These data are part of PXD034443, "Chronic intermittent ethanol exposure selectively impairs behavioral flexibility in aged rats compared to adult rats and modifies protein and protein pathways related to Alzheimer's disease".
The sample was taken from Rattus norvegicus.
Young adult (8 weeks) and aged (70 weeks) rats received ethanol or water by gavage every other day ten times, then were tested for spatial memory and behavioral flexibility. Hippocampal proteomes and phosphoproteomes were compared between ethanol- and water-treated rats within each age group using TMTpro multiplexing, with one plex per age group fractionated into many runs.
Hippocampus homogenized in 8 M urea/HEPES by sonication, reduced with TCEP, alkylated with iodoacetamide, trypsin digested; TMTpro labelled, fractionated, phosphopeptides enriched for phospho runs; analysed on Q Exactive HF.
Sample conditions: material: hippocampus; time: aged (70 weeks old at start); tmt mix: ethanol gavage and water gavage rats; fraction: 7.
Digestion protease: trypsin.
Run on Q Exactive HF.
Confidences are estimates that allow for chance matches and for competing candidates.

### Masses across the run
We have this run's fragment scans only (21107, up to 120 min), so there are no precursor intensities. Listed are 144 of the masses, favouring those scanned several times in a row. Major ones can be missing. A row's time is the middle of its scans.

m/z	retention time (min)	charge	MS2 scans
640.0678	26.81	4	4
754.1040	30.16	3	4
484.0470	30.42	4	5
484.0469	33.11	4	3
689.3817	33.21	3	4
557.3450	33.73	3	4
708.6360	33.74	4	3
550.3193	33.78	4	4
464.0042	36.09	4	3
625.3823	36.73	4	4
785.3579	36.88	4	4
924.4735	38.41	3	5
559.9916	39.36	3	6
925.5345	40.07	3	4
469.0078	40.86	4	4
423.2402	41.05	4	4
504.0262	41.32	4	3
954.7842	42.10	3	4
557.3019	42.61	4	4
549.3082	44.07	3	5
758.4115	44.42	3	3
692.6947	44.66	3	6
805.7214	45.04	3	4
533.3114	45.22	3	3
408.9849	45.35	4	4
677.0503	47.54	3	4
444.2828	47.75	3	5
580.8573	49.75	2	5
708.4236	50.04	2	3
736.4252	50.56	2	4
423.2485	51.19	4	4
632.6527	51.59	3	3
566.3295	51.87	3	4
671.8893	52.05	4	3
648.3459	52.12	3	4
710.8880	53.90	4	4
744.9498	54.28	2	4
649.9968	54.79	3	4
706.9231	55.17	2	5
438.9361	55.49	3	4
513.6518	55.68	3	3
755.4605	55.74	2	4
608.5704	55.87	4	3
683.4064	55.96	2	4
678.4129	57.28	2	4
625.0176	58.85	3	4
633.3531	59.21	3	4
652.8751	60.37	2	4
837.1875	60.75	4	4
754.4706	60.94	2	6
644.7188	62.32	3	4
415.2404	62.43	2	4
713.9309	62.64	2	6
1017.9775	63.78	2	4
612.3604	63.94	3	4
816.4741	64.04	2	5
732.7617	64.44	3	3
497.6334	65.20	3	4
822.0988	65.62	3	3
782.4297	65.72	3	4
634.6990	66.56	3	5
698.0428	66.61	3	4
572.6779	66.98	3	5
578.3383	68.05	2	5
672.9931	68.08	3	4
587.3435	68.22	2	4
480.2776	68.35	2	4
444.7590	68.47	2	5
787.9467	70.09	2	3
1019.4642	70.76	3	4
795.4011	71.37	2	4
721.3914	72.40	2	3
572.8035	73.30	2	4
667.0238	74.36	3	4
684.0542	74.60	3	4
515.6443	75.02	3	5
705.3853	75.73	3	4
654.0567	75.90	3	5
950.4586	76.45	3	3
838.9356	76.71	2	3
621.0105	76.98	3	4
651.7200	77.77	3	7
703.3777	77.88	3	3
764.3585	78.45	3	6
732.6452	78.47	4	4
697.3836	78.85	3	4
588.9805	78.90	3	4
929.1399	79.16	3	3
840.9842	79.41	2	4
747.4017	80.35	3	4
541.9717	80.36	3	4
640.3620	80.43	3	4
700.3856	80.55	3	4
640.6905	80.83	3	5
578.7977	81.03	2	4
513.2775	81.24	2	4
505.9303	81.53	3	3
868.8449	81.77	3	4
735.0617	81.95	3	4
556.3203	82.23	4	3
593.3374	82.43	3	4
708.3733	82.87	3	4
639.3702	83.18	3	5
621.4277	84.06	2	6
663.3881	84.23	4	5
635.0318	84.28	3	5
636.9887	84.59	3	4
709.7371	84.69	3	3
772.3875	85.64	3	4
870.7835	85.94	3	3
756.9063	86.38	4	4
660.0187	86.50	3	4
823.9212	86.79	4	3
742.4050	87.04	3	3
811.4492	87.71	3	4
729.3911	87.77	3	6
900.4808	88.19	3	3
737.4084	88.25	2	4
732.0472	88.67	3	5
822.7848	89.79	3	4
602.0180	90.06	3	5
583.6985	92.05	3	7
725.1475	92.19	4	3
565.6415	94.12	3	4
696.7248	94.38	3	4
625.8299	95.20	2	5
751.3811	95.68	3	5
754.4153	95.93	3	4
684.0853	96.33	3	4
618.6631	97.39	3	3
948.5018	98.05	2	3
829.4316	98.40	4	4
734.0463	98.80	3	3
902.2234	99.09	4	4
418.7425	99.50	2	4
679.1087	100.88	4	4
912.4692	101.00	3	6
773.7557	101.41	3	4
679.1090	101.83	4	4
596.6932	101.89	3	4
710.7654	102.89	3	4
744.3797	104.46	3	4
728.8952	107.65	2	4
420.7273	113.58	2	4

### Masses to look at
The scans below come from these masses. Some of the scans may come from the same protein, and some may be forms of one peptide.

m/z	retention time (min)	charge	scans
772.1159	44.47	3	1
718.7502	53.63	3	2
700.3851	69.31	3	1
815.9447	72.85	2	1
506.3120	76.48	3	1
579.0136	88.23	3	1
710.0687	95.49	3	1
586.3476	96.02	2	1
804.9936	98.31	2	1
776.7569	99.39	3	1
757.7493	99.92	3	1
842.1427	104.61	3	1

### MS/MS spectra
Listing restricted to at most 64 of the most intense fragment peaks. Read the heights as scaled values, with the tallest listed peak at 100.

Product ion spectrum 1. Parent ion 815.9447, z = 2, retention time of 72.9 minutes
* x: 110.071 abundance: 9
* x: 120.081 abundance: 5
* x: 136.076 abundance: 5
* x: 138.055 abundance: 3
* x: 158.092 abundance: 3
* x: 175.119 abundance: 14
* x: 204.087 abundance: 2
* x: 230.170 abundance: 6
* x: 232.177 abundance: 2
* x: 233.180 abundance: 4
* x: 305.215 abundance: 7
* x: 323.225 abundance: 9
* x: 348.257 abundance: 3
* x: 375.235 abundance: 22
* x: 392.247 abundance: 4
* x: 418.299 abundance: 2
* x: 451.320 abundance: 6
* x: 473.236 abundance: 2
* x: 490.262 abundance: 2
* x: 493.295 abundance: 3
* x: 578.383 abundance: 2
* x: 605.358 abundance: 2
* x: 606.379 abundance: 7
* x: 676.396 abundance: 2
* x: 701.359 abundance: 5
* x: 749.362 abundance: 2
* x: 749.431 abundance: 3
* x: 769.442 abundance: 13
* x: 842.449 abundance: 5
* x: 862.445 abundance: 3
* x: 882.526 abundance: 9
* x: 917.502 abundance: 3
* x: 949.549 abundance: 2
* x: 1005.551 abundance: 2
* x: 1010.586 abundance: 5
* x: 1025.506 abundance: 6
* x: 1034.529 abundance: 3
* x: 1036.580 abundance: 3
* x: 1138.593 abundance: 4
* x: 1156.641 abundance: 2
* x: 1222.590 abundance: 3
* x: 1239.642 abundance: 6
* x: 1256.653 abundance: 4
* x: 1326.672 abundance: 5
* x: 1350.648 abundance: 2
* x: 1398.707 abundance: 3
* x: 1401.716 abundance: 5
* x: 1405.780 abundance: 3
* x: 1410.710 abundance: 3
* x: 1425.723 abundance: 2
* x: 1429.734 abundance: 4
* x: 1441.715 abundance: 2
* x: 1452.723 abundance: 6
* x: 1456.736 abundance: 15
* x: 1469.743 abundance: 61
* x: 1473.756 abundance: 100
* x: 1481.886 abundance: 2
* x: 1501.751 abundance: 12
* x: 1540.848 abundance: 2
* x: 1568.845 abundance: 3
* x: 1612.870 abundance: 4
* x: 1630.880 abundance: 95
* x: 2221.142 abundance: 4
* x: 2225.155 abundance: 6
Annotation: 175.119 [y1]; 375.235 [y3]; 490.262 [y4]; 749.362 [y6]; 862.445 [y7]; 1025.506 [y8]; 1138.593 [y9]; 1239.642 [y10]; 392.247 [b1]; 493.295 [b2]; 606.379 [b3]; 769.442 [b4]; 882.526 [b5]; 1010.586 [b6]; 1256.653 [b8]; 158.092 [y1-NH3]; 473.236 [y4-NH3]; 578.383 [a3]; 1630.880 [parent]; 136.076 [immonium Y]; 305.215 [cleaved tag]
ID: [TMTpro]-STLYLQMDSLR 0.99
Protein: LOC367586 protein (LOC367586, Q5M7V3)

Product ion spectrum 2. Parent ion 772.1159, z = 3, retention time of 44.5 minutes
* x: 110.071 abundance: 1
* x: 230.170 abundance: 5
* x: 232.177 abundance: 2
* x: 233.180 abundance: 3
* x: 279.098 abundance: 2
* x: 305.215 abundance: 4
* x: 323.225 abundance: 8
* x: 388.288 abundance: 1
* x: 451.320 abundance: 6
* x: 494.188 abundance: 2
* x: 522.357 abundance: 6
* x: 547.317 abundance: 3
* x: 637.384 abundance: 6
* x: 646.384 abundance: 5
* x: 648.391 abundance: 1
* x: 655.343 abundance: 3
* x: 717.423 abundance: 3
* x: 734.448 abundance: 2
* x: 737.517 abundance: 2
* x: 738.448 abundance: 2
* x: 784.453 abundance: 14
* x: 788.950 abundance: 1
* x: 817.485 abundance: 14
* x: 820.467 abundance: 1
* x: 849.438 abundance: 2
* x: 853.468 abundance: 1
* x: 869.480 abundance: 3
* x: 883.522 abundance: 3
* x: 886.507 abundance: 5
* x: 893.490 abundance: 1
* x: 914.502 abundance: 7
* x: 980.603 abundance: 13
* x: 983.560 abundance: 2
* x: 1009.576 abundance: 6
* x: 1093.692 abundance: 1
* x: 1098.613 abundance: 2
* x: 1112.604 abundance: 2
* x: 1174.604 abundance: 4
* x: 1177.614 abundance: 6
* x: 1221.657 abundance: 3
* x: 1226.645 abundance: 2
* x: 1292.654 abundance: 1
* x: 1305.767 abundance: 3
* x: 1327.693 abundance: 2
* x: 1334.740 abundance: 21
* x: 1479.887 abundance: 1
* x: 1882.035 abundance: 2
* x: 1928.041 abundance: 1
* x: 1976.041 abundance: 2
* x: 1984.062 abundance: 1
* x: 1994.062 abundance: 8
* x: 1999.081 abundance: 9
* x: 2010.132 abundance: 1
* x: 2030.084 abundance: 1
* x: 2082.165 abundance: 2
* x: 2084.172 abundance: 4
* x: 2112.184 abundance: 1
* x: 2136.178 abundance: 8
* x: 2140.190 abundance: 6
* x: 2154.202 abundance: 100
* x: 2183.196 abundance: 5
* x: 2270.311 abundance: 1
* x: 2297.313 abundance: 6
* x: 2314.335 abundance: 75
Annotation: 451.320 [y1]; 738.448 [y3]; 853.468 [y4]; 1009.576 [y5]; 1221.657 [y7]; 1334.740 [y8]; 737.517 [b1]; 980.603 [b4]; 1093.692 [b5]; 1305.767 [b7]; 788.950 [b9 2+]; 2314.335 [parent]; 305.215 [cleaved tag]
ID: [TMTpro]-K[TMTpro]AGDLPDRDTWK[TMTpro] 0.90
Protein: Sodium- and chloride-dependent GABA transporter 1 (Slc6a1, P23978)

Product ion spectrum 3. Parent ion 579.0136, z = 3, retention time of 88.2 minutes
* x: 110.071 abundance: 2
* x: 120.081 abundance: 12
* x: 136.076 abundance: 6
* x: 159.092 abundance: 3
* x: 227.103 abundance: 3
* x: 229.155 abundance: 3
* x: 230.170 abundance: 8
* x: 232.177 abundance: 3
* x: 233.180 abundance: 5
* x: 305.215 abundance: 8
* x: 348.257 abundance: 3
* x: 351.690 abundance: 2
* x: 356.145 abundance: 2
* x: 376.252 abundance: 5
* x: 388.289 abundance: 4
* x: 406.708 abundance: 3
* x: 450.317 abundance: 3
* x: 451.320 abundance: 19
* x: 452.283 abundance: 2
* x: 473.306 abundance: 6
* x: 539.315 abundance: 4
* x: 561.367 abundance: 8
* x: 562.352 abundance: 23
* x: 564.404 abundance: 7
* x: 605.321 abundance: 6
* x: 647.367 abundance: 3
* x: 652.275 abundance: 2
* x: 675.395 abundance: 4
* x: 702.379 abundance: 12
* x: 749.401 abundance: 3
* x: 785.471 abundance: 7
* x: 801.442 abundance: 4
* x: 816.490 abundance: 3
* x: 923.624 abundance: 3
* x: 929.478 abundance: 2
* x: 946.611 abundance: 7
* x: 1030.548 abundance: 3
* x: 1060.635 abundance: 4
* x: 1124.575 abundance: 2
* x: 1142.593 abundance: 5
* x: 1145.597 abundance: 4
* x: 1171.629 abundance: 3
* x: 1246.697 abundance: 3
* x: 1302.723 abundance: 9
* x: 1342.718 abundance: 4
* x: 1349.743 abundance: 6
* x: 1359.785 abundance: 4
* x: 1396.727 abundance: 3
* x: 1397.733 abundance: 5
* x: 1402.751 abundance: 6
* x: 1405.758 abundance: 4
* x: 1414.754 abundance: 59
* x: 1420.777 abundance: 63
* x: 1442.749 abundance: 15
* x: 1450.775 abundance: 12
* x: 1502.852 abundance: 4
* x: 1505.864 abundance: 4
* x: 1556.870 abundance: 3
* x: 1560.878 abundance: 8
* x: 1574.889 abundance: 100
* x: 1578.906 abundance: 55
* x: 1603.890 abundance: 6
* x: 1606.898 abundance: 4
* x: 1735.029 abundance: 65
Annotation: 451.320 [y1]; 564.404 [y2]; 923.624 [y5]; 1060.635 [y6]; 1246.697 [y8]; 1359.785 [y9]; 376.252 [b1]; 675.395 [b4]; 1171.629 [b8]; 348.257 [a1]; 1735.029 [parent]; 120.081 [immonium F]; 305.215 [cleaved tag]
ID: [TMTpro]-AIGEDFVLLK[TMTpro] + a sodium ion in place of a proton (+21.982 Da) (site open) 0.40; or anything else 0.60
Protein: a variant or close relative of Misshapen-like kinase 1 (Mink1, F1LP90), if the peptide is right

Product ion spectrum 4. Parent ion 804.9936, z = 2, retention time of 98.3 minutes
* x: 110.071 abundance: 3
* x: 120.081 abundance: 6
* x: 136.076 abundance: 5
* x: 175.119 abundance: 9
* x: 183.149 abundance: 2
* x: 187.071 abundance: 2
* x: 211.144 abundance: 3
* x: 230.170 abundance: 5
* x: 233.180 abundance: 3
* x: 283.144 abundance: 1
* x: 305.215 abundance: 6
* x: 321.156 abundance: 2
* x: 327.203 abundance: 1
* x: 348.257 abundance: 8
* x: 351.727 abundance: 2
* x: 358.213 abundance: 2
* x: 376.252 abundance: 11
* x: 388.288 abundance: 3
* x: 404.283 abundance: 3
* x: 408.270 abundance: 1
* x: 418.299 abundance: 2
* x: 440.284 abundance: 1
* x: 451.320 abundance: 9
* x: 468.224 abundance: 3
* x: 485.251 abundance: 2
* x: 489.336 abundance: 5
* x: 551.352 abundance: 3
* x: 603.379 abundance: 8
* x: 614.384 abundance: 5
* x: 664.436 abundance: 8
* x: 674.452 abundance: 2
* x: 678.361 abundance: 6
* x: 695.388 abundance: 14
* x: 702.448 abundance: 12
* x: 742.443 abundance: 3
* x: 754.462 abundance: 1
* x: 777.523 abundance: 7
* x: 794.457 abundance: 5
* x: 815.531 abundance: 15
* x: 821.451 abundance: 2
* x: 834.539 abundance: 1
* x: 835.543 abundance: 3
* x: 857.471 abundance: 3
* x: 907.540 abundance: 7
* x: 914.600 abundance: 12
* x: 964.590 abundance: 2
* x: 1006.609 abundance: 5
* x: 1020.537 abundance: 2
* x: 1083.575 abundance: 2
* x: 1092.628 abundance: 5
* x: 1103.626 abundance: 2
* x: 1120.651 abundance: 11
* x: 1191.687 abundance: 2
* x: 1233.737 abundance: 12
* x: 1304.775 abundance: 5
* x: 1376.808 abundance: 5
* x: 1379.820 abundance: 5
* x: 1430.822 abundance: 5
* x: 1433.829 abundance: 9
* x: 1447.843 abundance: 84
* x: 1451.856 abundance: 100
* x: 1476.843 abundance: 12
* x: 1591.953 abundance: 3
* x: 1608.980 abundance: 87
Annotation: 175.119 [y1]; 485.251 [y3]; 695.388 [y5]; 794.457 [y6]; 907.540 [y7]; 1006.609 [y8]; 1120.651 [y9]; 1233.737 [y10]; 376.252 [b1]; 489.336 [b2]; 603.379 [b3]; 702.448 [b4]; 815.531 [b5]; 914.600 [b6]; 321.156 [y2-NH3]; 468.224 [y3-NH3]; 678.361 [y5-NH3]; 1103.626 [y9-NH3]; 348.257 [a1]; 674.452 [a4]; 1608.980 [parent]; 327.203 [internal-LNV]; 358.213 [internal-PIF]; 440.284 [internal-LNVL]; 120.081 [immonium F]; 136.076 [immonium Y]; 305.215 [cleaved tag]
ID: [TMTpro]-ALNVLVPIFYR 0.99
Protein: ATP-binding cassette sub-family B member 6 (Abcb6, O70595)

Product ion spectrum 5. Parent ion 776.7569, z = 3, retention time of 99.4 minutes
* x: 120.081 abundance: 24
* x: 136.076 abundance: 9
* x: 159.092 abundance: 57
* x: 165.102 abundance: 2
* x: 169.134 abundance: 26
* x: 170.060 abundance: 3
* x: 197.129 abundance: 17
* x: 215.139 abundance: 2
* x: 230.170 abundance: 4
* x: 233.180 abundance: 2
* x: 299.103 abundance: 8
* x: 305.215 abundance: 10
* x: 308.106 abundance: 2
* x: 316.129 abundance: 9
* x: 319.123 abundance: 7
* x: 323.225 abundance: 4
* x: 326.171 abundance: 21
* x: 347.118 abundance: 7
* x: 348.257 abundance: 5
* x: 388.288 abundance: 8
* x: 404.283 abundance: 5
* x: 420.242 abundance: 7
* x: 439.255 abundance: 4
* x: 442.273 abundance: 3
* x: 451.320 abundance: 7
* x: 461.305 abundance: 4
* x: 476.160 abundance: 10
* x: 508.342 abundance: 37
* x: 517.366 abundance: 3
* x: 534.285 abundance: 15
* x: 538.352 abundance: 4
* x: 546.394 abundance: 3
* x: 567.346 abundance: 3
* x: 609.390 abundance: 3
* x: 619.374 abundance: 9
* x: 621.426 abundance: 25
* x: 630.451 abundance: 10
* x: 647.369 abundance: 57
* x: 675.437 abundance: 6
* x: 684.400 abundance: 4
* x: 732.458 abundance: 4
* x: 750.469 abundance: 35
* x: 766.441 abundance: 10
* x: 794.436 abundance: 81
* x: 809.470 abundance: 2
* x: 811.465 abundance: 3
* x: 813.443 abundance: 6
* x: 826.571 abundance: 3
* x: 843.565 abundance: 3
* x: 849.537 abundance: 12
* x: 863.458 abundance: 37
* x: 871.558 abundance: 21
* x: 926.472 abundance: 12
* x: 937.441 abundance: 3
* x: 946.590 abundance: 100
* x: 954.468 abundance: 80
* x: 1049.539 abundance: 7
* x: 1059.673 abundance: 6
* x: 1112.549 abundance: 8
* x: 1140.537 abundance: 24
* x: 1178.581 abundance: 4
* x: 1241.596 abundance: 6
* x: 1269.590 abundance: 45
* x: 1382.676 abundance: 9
Annotation: 508.342 [y2]; 621.426 [y3]; 750.469 [y4]; 849.537 [y5]; 946.590 [y6]; 1059.673 [y7]; 420.242 [b1]; 534.285 [b2]; 647.369 [b3]; 794.436 [b4]; 954.468 [b5]; 1140.537 [b6]; 1269.590 [b7]; 1382.676 [b8]; 732.458 [y4-H2O]; 937.441 [b5-NH3]; 619.374 [a3]; 766.441 [a4]; 926.472 [a5]; 1112.549 [a6]; 1241.596 [a7]; 169.134 [internal-PV-CO]; 197.129 [internal-PV]; 308.106 [internal-FC[Carbamidomethyl]]; 316.129 [internal-WE]; 319.123 [internal-C[Carbamidomethyl]W-CO]; 326.171 [internal-PVE]; 347.118 [internal-C[Carbamidomethyl]W]; 439.255 [internal-EIPV]; 476.160 [internal-C[Carbamidomethyl]WE]; 546.394 [internal-IK[TMTpro]]; 675.437 [internal-EIK[TMTpro]]; 871.558 [internal-PVEIK[TMTpro]]; 120.081 [immonium F]; 159.092 [immonium W]; 305.215 [cleaved tag]
ID: [TMTpro]-DNLFC[Carbamidomethyl]WEIPVEIK[TMTpro]G 0.99
Protein: NPC intracellular cholesterol transporter 2 (Npc2, F7FJQ3)

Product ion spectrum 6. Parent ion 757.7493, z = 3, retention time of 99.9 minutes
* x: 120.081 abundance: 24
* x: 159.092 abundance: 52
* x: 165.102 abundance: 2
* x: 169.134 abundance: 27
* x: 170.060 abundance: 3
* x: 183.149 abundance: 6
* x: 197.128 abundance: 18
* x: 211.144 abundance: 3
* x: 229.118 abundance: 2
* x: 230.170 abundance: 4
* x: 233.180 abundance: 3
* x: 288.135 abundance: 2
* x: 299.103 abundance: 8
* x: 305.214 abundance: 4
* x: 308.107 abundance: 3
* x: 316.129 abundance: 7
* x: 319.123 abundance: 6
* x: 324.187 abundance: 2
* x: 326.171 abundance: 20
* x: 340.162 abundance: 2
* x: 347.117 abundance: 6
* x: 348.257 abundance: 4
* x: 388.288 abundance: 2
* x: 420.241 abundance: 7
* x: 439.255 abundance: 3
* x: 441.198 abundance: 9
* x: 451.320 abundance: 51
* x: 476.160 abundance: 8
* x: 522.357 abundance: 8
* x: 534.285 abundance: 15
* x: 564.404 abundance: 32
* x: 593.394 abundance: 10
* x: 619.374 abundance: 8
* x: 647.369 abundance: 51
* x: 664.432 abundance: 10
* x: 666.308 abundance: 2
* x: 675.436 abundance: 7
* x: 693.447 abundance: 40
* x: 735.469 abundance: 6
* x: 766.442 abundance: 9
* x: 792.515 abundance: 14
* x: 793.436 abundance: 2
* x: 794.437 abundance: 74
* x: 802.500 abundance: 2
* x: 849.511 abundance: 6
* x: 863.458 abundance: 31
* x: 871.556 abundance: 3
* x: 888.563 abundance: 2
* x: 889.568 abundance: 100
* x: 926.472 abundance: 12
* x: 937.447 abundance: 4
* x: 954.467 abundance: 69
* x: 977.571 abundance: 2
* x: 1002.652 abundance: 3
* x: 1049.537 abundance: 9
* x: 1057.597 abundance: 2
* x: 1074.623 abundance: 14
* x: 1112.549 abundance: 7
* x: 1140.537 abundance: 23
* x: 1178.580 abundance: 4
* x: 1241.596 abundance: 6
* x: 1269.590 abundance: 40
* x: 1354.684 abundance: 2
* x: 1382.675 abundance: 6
Relative to scan 5, the neutral mass is about 57.02 Da lighter. Recurring here: that scan's b1, b2, b3, b4, b5, b6, b7 and b8. Shifted by that mass: that scan's y2 to 451.320 (y1 here), y3 to 564.404 (y2 here), y4 to 693.447 (y3 here), y5 to 792.515 (y4 here), y6 to 889.568 (y5 here).
Annotation: 451.320 [y1]; 564.404 [y2]; 693.447 [y3]; 792.515 [y4]; 889.568 [y5]; 1002.652 [y6]; 420.241 [b1]; 534.285 [b2]; 647.369 [b3]; 794.437 [b4]; 954.467 [b5]; 1140.537 [b6]; 1269.590 [b7]; 1382.675 [b8]; 675.436 [y3-H2O]; 871.556 [y5-H2O]; 937.447 [b5-NH3]; 619.374 [a3]; 766.442 [a4]; 926.472 [a5]; 1112.549 [a6]; 1241.596 [a7]; 1354.684 [a8]; 169.134 [internal-PV-CO]; 183.149 [internal-IP-CO]; 197.128 [internal-PV]; 211.144 [internal-IP]; 229.118 [internal-VE]; 288.135 [internal-WE-CO]; 308.107 [internal-FC[Carbamidomethyl]]; 316.129 [internal-WE]; 319.123 [internal-C[Carbamidomethyl]W-CO]; 326.171 [internal-PVE]; 347.117 [internal-C[Carbamidomethyl]W]; 439.255 [internal-EIPV]; 476.160 [internal-C[Carbamidomethyl]WE]; 120.081 [immonium F]; 159.092 [immonium W]; 305.214 [cleaved tag]
ID: [TMTpro]-DNLFC[Carbamidomethyl]WEIPVEIK[TMTpro] 0.99
Protein: NPC intracellular cholesterol transporter 2 (Npc2, F7FJQ3)

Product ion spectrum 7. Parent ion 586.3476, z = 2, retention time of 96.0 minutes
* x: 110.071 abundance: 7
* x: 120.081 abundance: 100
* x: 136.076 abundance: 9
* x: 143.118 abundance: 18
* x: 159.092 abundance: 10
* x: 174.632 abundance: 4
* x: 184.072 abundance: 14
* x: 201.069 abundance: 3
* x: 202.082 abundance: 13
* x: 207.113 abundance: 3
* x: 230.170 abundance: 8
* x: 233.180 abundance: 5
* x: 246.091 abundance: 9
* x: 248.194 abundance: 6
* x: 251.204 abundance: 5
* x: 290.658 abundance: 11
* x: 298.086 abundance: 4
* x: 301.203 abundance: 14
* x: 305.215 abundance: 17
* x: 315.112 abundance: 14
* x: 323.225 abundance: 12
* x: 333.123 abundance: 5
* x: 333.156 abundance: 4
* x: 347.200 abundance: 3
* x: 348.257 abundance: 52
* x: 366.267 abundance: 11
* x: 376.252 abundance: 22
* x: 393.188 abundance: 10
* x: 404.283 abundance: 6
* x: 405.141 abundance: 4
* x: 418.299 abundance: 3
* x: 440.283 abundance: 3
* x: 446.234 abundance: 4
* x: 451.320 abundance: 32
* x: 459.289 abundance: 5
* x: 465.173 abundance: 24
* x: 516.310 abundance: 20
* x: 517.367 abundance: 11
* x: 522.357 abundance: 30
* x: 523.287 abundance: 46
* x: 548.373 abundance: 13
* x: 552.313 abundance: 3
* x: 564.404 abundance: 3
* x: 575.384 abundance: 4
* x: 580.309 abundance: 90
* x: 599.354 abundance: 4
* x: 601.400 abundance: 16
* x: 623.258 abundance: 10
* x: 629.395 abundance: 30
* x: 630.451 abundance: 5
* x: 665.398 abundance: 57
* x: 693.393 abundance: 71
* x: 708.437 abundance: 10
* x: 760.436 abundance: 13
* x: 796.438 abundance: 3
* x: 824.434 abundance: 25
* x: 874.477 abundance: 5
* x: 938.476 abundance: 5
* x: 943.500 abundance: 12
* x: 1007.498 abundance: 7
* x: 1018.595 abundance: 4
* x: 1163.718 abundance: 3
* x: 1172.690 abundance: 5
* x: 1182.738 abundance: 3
Annotation: none
ID: none found

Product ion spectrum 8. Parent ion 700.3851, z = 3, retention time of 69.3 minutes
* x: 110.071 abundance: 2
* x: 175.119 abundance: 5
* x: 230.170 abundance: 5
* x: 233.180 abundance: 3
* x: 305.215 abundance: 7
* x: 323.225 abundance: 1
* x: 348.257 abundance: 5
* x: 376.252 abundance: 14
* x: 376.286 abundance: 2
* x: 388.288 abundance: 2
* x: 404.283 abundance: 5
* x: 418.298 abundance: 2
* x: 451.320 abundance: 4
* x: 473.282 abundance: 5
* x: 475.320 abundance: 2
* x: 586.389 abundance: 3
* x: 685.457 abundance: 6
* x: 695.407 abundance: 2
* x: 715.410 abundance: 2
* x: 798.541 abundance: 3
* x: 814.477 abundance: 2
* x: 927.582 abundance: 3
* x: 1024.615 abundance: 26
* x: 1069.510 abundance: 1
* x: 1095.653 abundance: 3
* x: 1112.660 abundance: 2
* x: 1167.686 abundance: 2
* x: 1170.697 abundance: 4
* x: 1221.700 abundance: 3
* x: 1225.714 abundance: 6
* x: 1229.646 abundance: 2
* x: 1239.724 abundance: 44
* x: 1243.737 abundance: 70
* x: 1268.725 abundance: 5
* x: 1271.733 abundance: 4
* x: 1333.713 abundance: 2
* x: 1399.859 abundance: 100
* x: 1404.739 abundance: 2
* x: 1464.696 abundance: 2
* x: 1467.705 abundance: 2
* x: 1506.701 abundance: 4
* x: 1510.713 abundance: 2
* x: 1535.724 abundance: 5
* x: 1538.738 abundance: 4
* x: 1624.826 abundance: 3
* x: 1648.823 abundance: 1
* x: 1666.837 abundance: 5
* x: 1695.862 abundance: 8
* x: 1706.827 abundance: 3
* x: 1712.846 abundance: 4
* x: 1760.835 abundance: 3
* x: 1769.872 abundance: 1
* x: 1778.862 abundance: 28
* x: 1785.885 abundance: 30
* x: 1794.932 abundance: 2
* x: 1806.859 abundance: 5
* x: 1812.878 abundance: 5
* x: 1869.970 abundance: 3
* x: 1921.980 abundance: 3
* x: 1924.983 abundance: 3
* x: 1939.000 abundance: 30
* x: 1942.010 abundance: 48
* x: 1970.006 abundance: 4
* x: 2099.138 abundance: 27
Annotation: none
ID: unassigned

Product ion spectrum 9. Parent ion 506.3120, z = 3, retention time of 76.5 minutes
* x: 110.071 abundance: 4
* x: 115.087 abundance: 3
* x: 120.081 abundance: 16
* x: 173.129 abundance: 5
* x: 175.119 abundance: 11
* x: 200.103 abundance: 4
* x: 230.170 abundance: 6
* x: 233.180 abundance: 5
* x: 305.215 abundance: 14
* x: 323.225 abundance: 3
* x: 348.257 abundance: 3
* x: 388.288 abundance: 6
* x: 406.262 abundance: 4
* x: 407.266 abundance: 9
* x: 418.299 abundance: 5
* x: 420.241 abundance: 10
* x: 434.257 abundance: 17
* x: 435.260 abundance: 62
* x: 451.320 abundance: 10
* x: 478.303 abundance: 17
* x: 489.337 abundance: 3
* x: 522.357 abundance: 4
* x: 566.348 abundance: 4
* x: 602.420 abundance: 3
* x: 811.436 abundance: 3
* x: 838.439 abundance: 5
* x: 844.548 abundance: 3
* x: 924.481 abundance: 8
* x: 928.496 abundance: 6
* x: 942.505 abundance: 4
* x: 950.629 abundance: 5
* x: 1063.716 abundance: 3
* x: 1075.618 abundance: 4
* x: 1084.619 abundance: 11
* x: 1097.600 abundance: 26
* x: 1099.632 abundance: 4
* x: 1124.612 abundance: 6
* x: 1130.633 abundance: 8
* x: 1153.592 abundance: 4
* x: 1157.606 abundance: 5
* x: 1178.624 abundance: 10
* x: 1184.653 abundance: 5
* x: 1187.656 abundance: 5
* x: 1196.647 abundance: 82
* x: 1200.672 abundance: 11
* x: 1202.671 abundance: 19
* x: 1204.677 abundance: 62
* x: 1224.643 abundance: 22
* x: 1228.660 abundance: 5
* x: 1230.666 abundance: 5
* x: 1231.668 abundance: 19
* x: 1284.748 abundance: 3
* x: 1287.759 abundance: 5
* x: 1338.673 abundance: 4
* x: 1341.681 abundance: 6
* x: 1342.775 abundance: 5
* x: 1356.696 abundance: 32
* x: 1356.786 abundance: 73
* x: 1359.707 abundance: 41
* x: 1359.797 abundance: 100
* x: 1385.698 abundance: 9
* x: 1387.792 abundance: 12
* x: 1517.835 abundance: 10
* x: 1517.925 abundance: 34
Annotation: 451.320 [y1]; 522.357 [y2]; 1099.632 [y7]; 418.299 [b1]; 489.337 [b2]; 602.420 [b3]; 844.548 [b5]; 305.215 [cleaved tag]
ID: [TMTpro]-IALLEEAK[TMTpro] with a sodium ion in place of a proton (+21.982 Da); the site is not settled 0.35; or anything else 0.65
Protein: Radixin (Rdx, Q5PQK5), if the peptide is right

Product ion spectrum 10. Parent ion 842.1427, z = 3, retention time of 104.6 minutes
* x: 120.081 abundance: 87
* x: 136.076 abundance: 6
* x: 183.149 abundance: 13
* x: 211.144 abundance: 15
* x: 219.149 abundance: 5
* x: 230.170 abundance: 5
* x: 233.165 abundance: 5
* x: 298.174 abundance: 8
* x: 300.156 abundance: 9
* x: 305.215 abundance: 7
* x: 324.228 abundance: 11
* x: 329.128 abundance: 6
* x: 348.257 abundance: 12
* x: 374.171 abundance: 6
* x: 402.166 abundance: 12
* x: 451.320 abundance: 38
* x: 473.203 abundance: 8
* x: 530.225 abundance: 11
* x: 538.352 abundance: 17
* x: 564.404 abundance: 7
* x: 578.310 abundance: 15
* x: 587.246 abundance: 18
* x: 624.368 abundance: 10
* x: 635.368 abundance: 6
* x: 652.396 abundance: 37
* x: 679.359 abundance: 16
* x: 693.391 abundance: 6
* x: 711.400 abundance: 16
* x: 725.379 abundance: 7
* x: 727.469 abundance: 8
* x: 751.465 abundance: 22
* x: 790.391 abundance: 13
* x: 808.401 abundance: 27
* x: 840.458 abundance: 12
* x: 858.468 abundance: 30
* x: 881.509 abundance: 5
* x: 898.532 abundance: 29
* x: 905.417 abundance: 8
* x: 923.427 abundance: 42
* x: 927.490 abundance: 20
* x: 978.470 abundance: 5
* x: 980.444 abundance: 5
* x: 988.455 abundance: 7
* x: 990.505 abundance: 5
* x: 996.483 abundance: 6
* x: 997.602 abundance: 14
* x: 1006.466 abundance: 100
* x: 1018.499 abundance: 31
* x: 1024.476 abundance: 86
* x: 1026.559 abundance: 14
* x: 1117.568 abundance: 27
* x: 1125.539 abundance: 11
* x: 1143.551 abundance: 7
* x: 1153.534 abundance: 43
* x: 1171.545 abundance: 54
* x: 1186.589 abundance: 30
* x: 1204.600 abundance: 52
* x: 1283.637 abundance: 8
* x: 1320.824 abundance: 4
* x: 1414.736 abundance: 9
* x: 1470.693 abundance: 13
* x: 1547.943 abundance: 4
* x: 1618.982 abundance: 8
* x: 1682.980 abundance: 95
Annotation: 451.320 [y1]; 538.352 [y2]; 652.396 [y3]; 751.465 [y4]; 898.532 [y5]; 997.602 [y6]; 1320.824 [y9]; 624.368 [b3]; 711.400 [b4]; 858.468 [b5]; 1018.499 [b6]; 1117.568 [b7]; 1204.600 [b8]; 1414.736 [b10]; 635.368 [y3-NH3]; 881.509 [y5-NH3]; 693.391 [b4-H2O]; 840.458 [b5-H2O]; 1186.589 [b8-H2O]; 1283.637 [b9-H2O]; 348.257 [a1]; 990.505 [a6]; 298.174 [internal-SPL]; 324.228 [internal-PLL]; 120.081 [immonium F]; 305.215 [cleaved tag]
ID: [TMTpro]-ATFSFC[Carbamidomethyl]VSPLLVFVNSK[TMTpro] 0.99
Protein: Diacylglycerol kinase (Dgkh, D3ZSZ6)

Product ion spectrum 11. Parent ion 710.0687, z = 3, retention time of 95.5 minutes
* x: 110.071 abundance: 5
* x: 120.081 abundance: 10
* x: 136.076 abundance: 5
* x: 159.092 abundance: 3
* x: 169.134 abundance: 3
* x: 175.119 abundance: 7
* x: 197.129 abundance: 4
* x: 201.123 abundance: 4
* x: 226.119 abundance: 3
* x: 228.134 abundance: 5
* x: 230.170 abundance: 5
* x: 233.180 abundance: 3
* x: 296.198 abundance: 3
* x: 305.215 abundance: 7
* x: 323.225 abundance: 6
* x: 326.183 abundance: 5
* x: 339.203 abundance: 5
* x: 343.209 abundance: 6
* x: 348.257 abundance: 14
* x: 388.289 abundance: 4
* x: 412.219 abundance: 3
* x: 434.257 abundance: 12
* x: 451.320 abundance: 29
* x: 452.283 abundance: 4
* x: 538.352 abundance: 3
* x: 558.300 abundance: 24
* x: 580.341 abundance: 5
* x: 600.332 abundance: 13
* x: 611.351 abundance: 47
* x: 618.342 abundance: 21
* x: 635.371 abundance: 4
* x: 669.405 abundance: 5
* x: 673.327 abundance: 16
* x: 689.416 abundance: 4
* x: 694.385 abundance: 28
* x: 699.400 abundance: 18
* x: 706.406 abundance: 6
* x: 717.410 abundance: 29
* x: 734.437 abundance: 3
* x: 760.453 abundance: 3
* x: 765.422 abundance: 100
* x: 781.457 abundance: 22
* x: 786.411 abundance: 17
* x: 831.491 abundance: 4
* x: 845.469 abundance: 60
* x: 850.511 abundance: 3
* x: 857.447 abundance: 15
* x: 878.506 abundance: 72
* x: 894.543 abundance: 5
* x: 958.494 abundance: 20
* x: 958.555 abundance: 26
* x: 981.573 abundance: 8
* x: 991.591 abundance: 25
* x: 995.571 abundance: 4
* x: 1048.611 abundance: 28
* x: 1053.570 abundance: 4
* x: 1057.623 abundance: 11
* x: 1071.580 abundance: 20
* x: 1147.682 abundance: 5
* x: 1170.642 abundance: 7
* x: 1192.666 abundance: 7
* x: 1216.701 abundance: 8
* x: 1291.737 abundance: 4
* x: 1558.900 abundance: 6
Annotation: 175.119 [y1]; 343.209 [y3]; 558.300 [y6]; 673.327 [y7]; 786.411 [y8]; 857.447 [y9]; 958.494 [y10]; 1071.580 [y11]; 1170.642 [y12]; 434.257 [b1]; 618.342 [b3]; 717.410 [b4]; 845.469 [b5]; 958.555 [b6]; 1057.623 [b7]; 326.183 [y3-NH3]; 1053.570 [y11-H2O]; 600.332 [b3-H2O]; 699.400 [b4-H2O]; 689.416 [a4]; 412.219 [internal-PSVQ]; 305.215 [cleaved tag]
ID: [TMTpro]-EPSVQLVLTALDGGTPAR 0.99
Protein: Protocadherin gamma-C3 (Pcdhgc3, I6LBX8)

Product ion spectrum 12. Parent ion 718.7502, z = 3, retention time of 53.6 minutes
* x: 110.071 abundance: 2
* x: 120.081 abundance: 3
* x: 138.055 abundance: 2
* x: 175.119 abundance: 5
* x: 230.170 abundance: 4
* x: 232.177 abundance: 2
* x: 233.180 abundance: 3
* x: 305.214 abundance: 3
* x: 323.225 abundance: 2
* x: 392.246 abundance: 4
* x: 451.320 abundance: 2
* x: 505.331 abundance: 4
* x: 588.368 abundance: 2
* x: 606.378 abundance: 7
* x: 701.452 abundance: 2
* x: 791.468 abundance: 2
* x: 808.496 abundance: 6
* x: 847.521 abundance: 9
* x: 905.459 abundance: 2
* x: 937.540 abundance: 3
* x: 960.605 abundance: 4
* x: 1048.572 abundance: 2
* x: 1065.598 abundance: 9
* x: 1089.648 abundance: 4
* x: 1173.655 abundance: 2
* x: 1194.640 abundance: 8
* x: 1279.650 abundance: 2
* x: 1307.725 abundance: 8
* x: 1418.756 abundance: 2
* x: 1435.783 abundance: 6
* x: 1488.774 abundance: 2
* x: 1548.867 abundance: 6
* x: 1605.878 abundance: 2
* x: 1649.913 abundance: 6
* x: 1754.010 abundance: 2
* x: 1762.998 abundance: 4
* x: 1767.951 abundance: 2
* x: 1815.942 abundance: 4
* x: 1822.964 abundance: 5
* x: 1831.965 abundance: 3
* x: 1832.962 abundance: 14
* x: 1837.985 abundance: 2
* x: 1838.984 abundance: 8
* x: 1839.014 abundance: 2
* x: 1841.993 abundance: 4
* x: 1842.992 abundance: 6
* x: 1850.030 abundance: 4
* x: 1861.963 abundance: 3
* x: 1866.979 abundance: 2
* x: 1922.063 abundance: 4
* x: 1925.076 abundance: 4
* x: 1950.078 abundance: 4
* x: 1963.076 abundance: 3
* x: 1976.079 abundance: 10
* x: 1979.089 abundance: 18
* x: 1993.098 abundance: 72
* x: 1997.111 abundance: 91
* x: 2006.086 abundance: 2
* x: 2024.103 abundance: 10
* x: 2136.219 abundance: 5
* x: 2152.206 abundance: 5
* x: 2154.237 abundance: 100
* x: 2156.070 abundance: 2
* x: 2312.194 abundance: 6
Annotation: 175.119 [y1]; 808.496 [y4]; 937.540 [y5]; 1065.598 [y6]; 1194.640 [y7]; 1307.725 [y8]; 1435.783 [y9]; 1548.867 [y10]; 1649.913 [y11]; 1762.998 [y12]; 392.246 [b1]; 505.331 [b2]; 606.378 [b3]; 847.521 [b5]; 960.605 [b6]; 1089.648 [b7]; 791.468 [y4-NH3]; 1048.572 [y6-NH3]; 1418.756 [y9-NH3]; 588.368 [b3-H2O]; 701.452 [b4-H2O]; 2154.237 [parent]; 305.214 [cleaved tag]
ID: [TMTpro]-SLTLQLEQESNK[TMTpro]R 0.99
Protein: Rho-associated protein kinase 1 (Rock1, Q63644)

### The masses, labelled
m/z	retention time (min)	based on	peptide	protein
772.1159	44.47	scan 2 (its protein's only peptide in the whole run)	[TMTpro]-K[TMTpro]AGDLPDRDTWK[TMTpro]	Slc6a1 (rests on one peptide)
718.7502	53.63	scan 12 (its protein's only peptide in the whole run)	[TMTpro]-SLTLQLEQESNK[TMTpro]R	Rock1 (rests on one peptide)
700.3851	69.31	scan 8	unknown	-
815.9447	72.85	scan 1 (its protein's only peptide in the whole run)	[TMTpro]-STLYLQMDSLR	LOC367586 protein (Q5M7V3) (rests on one peptide)
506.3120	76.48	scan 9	[TMTpro]-IALLEEAK[TMTpro], carrying a sodium ion in place of a proton (+21.982 Da) at an undetermined site (only a guess)	Rdx, if the peptide is right
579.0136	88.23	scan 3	[TMTpro]-AIGEDFVLLK[TMTpro] and a sodium ion in place of a proton (+21.982 Da), position not fixed by the fragments (only a guess)	a variant or close relative of Mink1, if the peptide is right
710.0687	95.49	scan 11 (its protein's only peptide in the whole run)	[TMTpro]-EPSVQLVLTALDGGTPAR	Pcdhgc3 (rests on one peptide)
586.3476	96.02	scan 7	unknown	-
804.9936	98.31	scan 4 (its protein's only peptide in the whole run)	[TMTpro]-ALNVLVPIFYR	Abcb6 (rests on one peptide)
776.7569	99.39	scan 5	[TMTpro]-DNLFC[Carbamidomethyl]WEIPVEIK[TMTpro]G	Npc2
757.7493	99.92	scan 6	[TMTpro]-DNLFC[Carbamidomethyl]WEIPVEIK[TMTpro]	Npc2
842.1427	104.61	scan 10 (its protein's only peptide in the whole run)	[TMTpro]-ATFSFC[Carbamidomethyl]VSPLLVFVNSK[TMTpro]	Dgkh (rests on one peptide)

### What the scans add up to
- Scans 5 and 6: 2 peptides of NPC intracellular cholesterol transporter 2 (Npc2, F7FJQ3). These scans cover residues 168-181 of its 181 residues.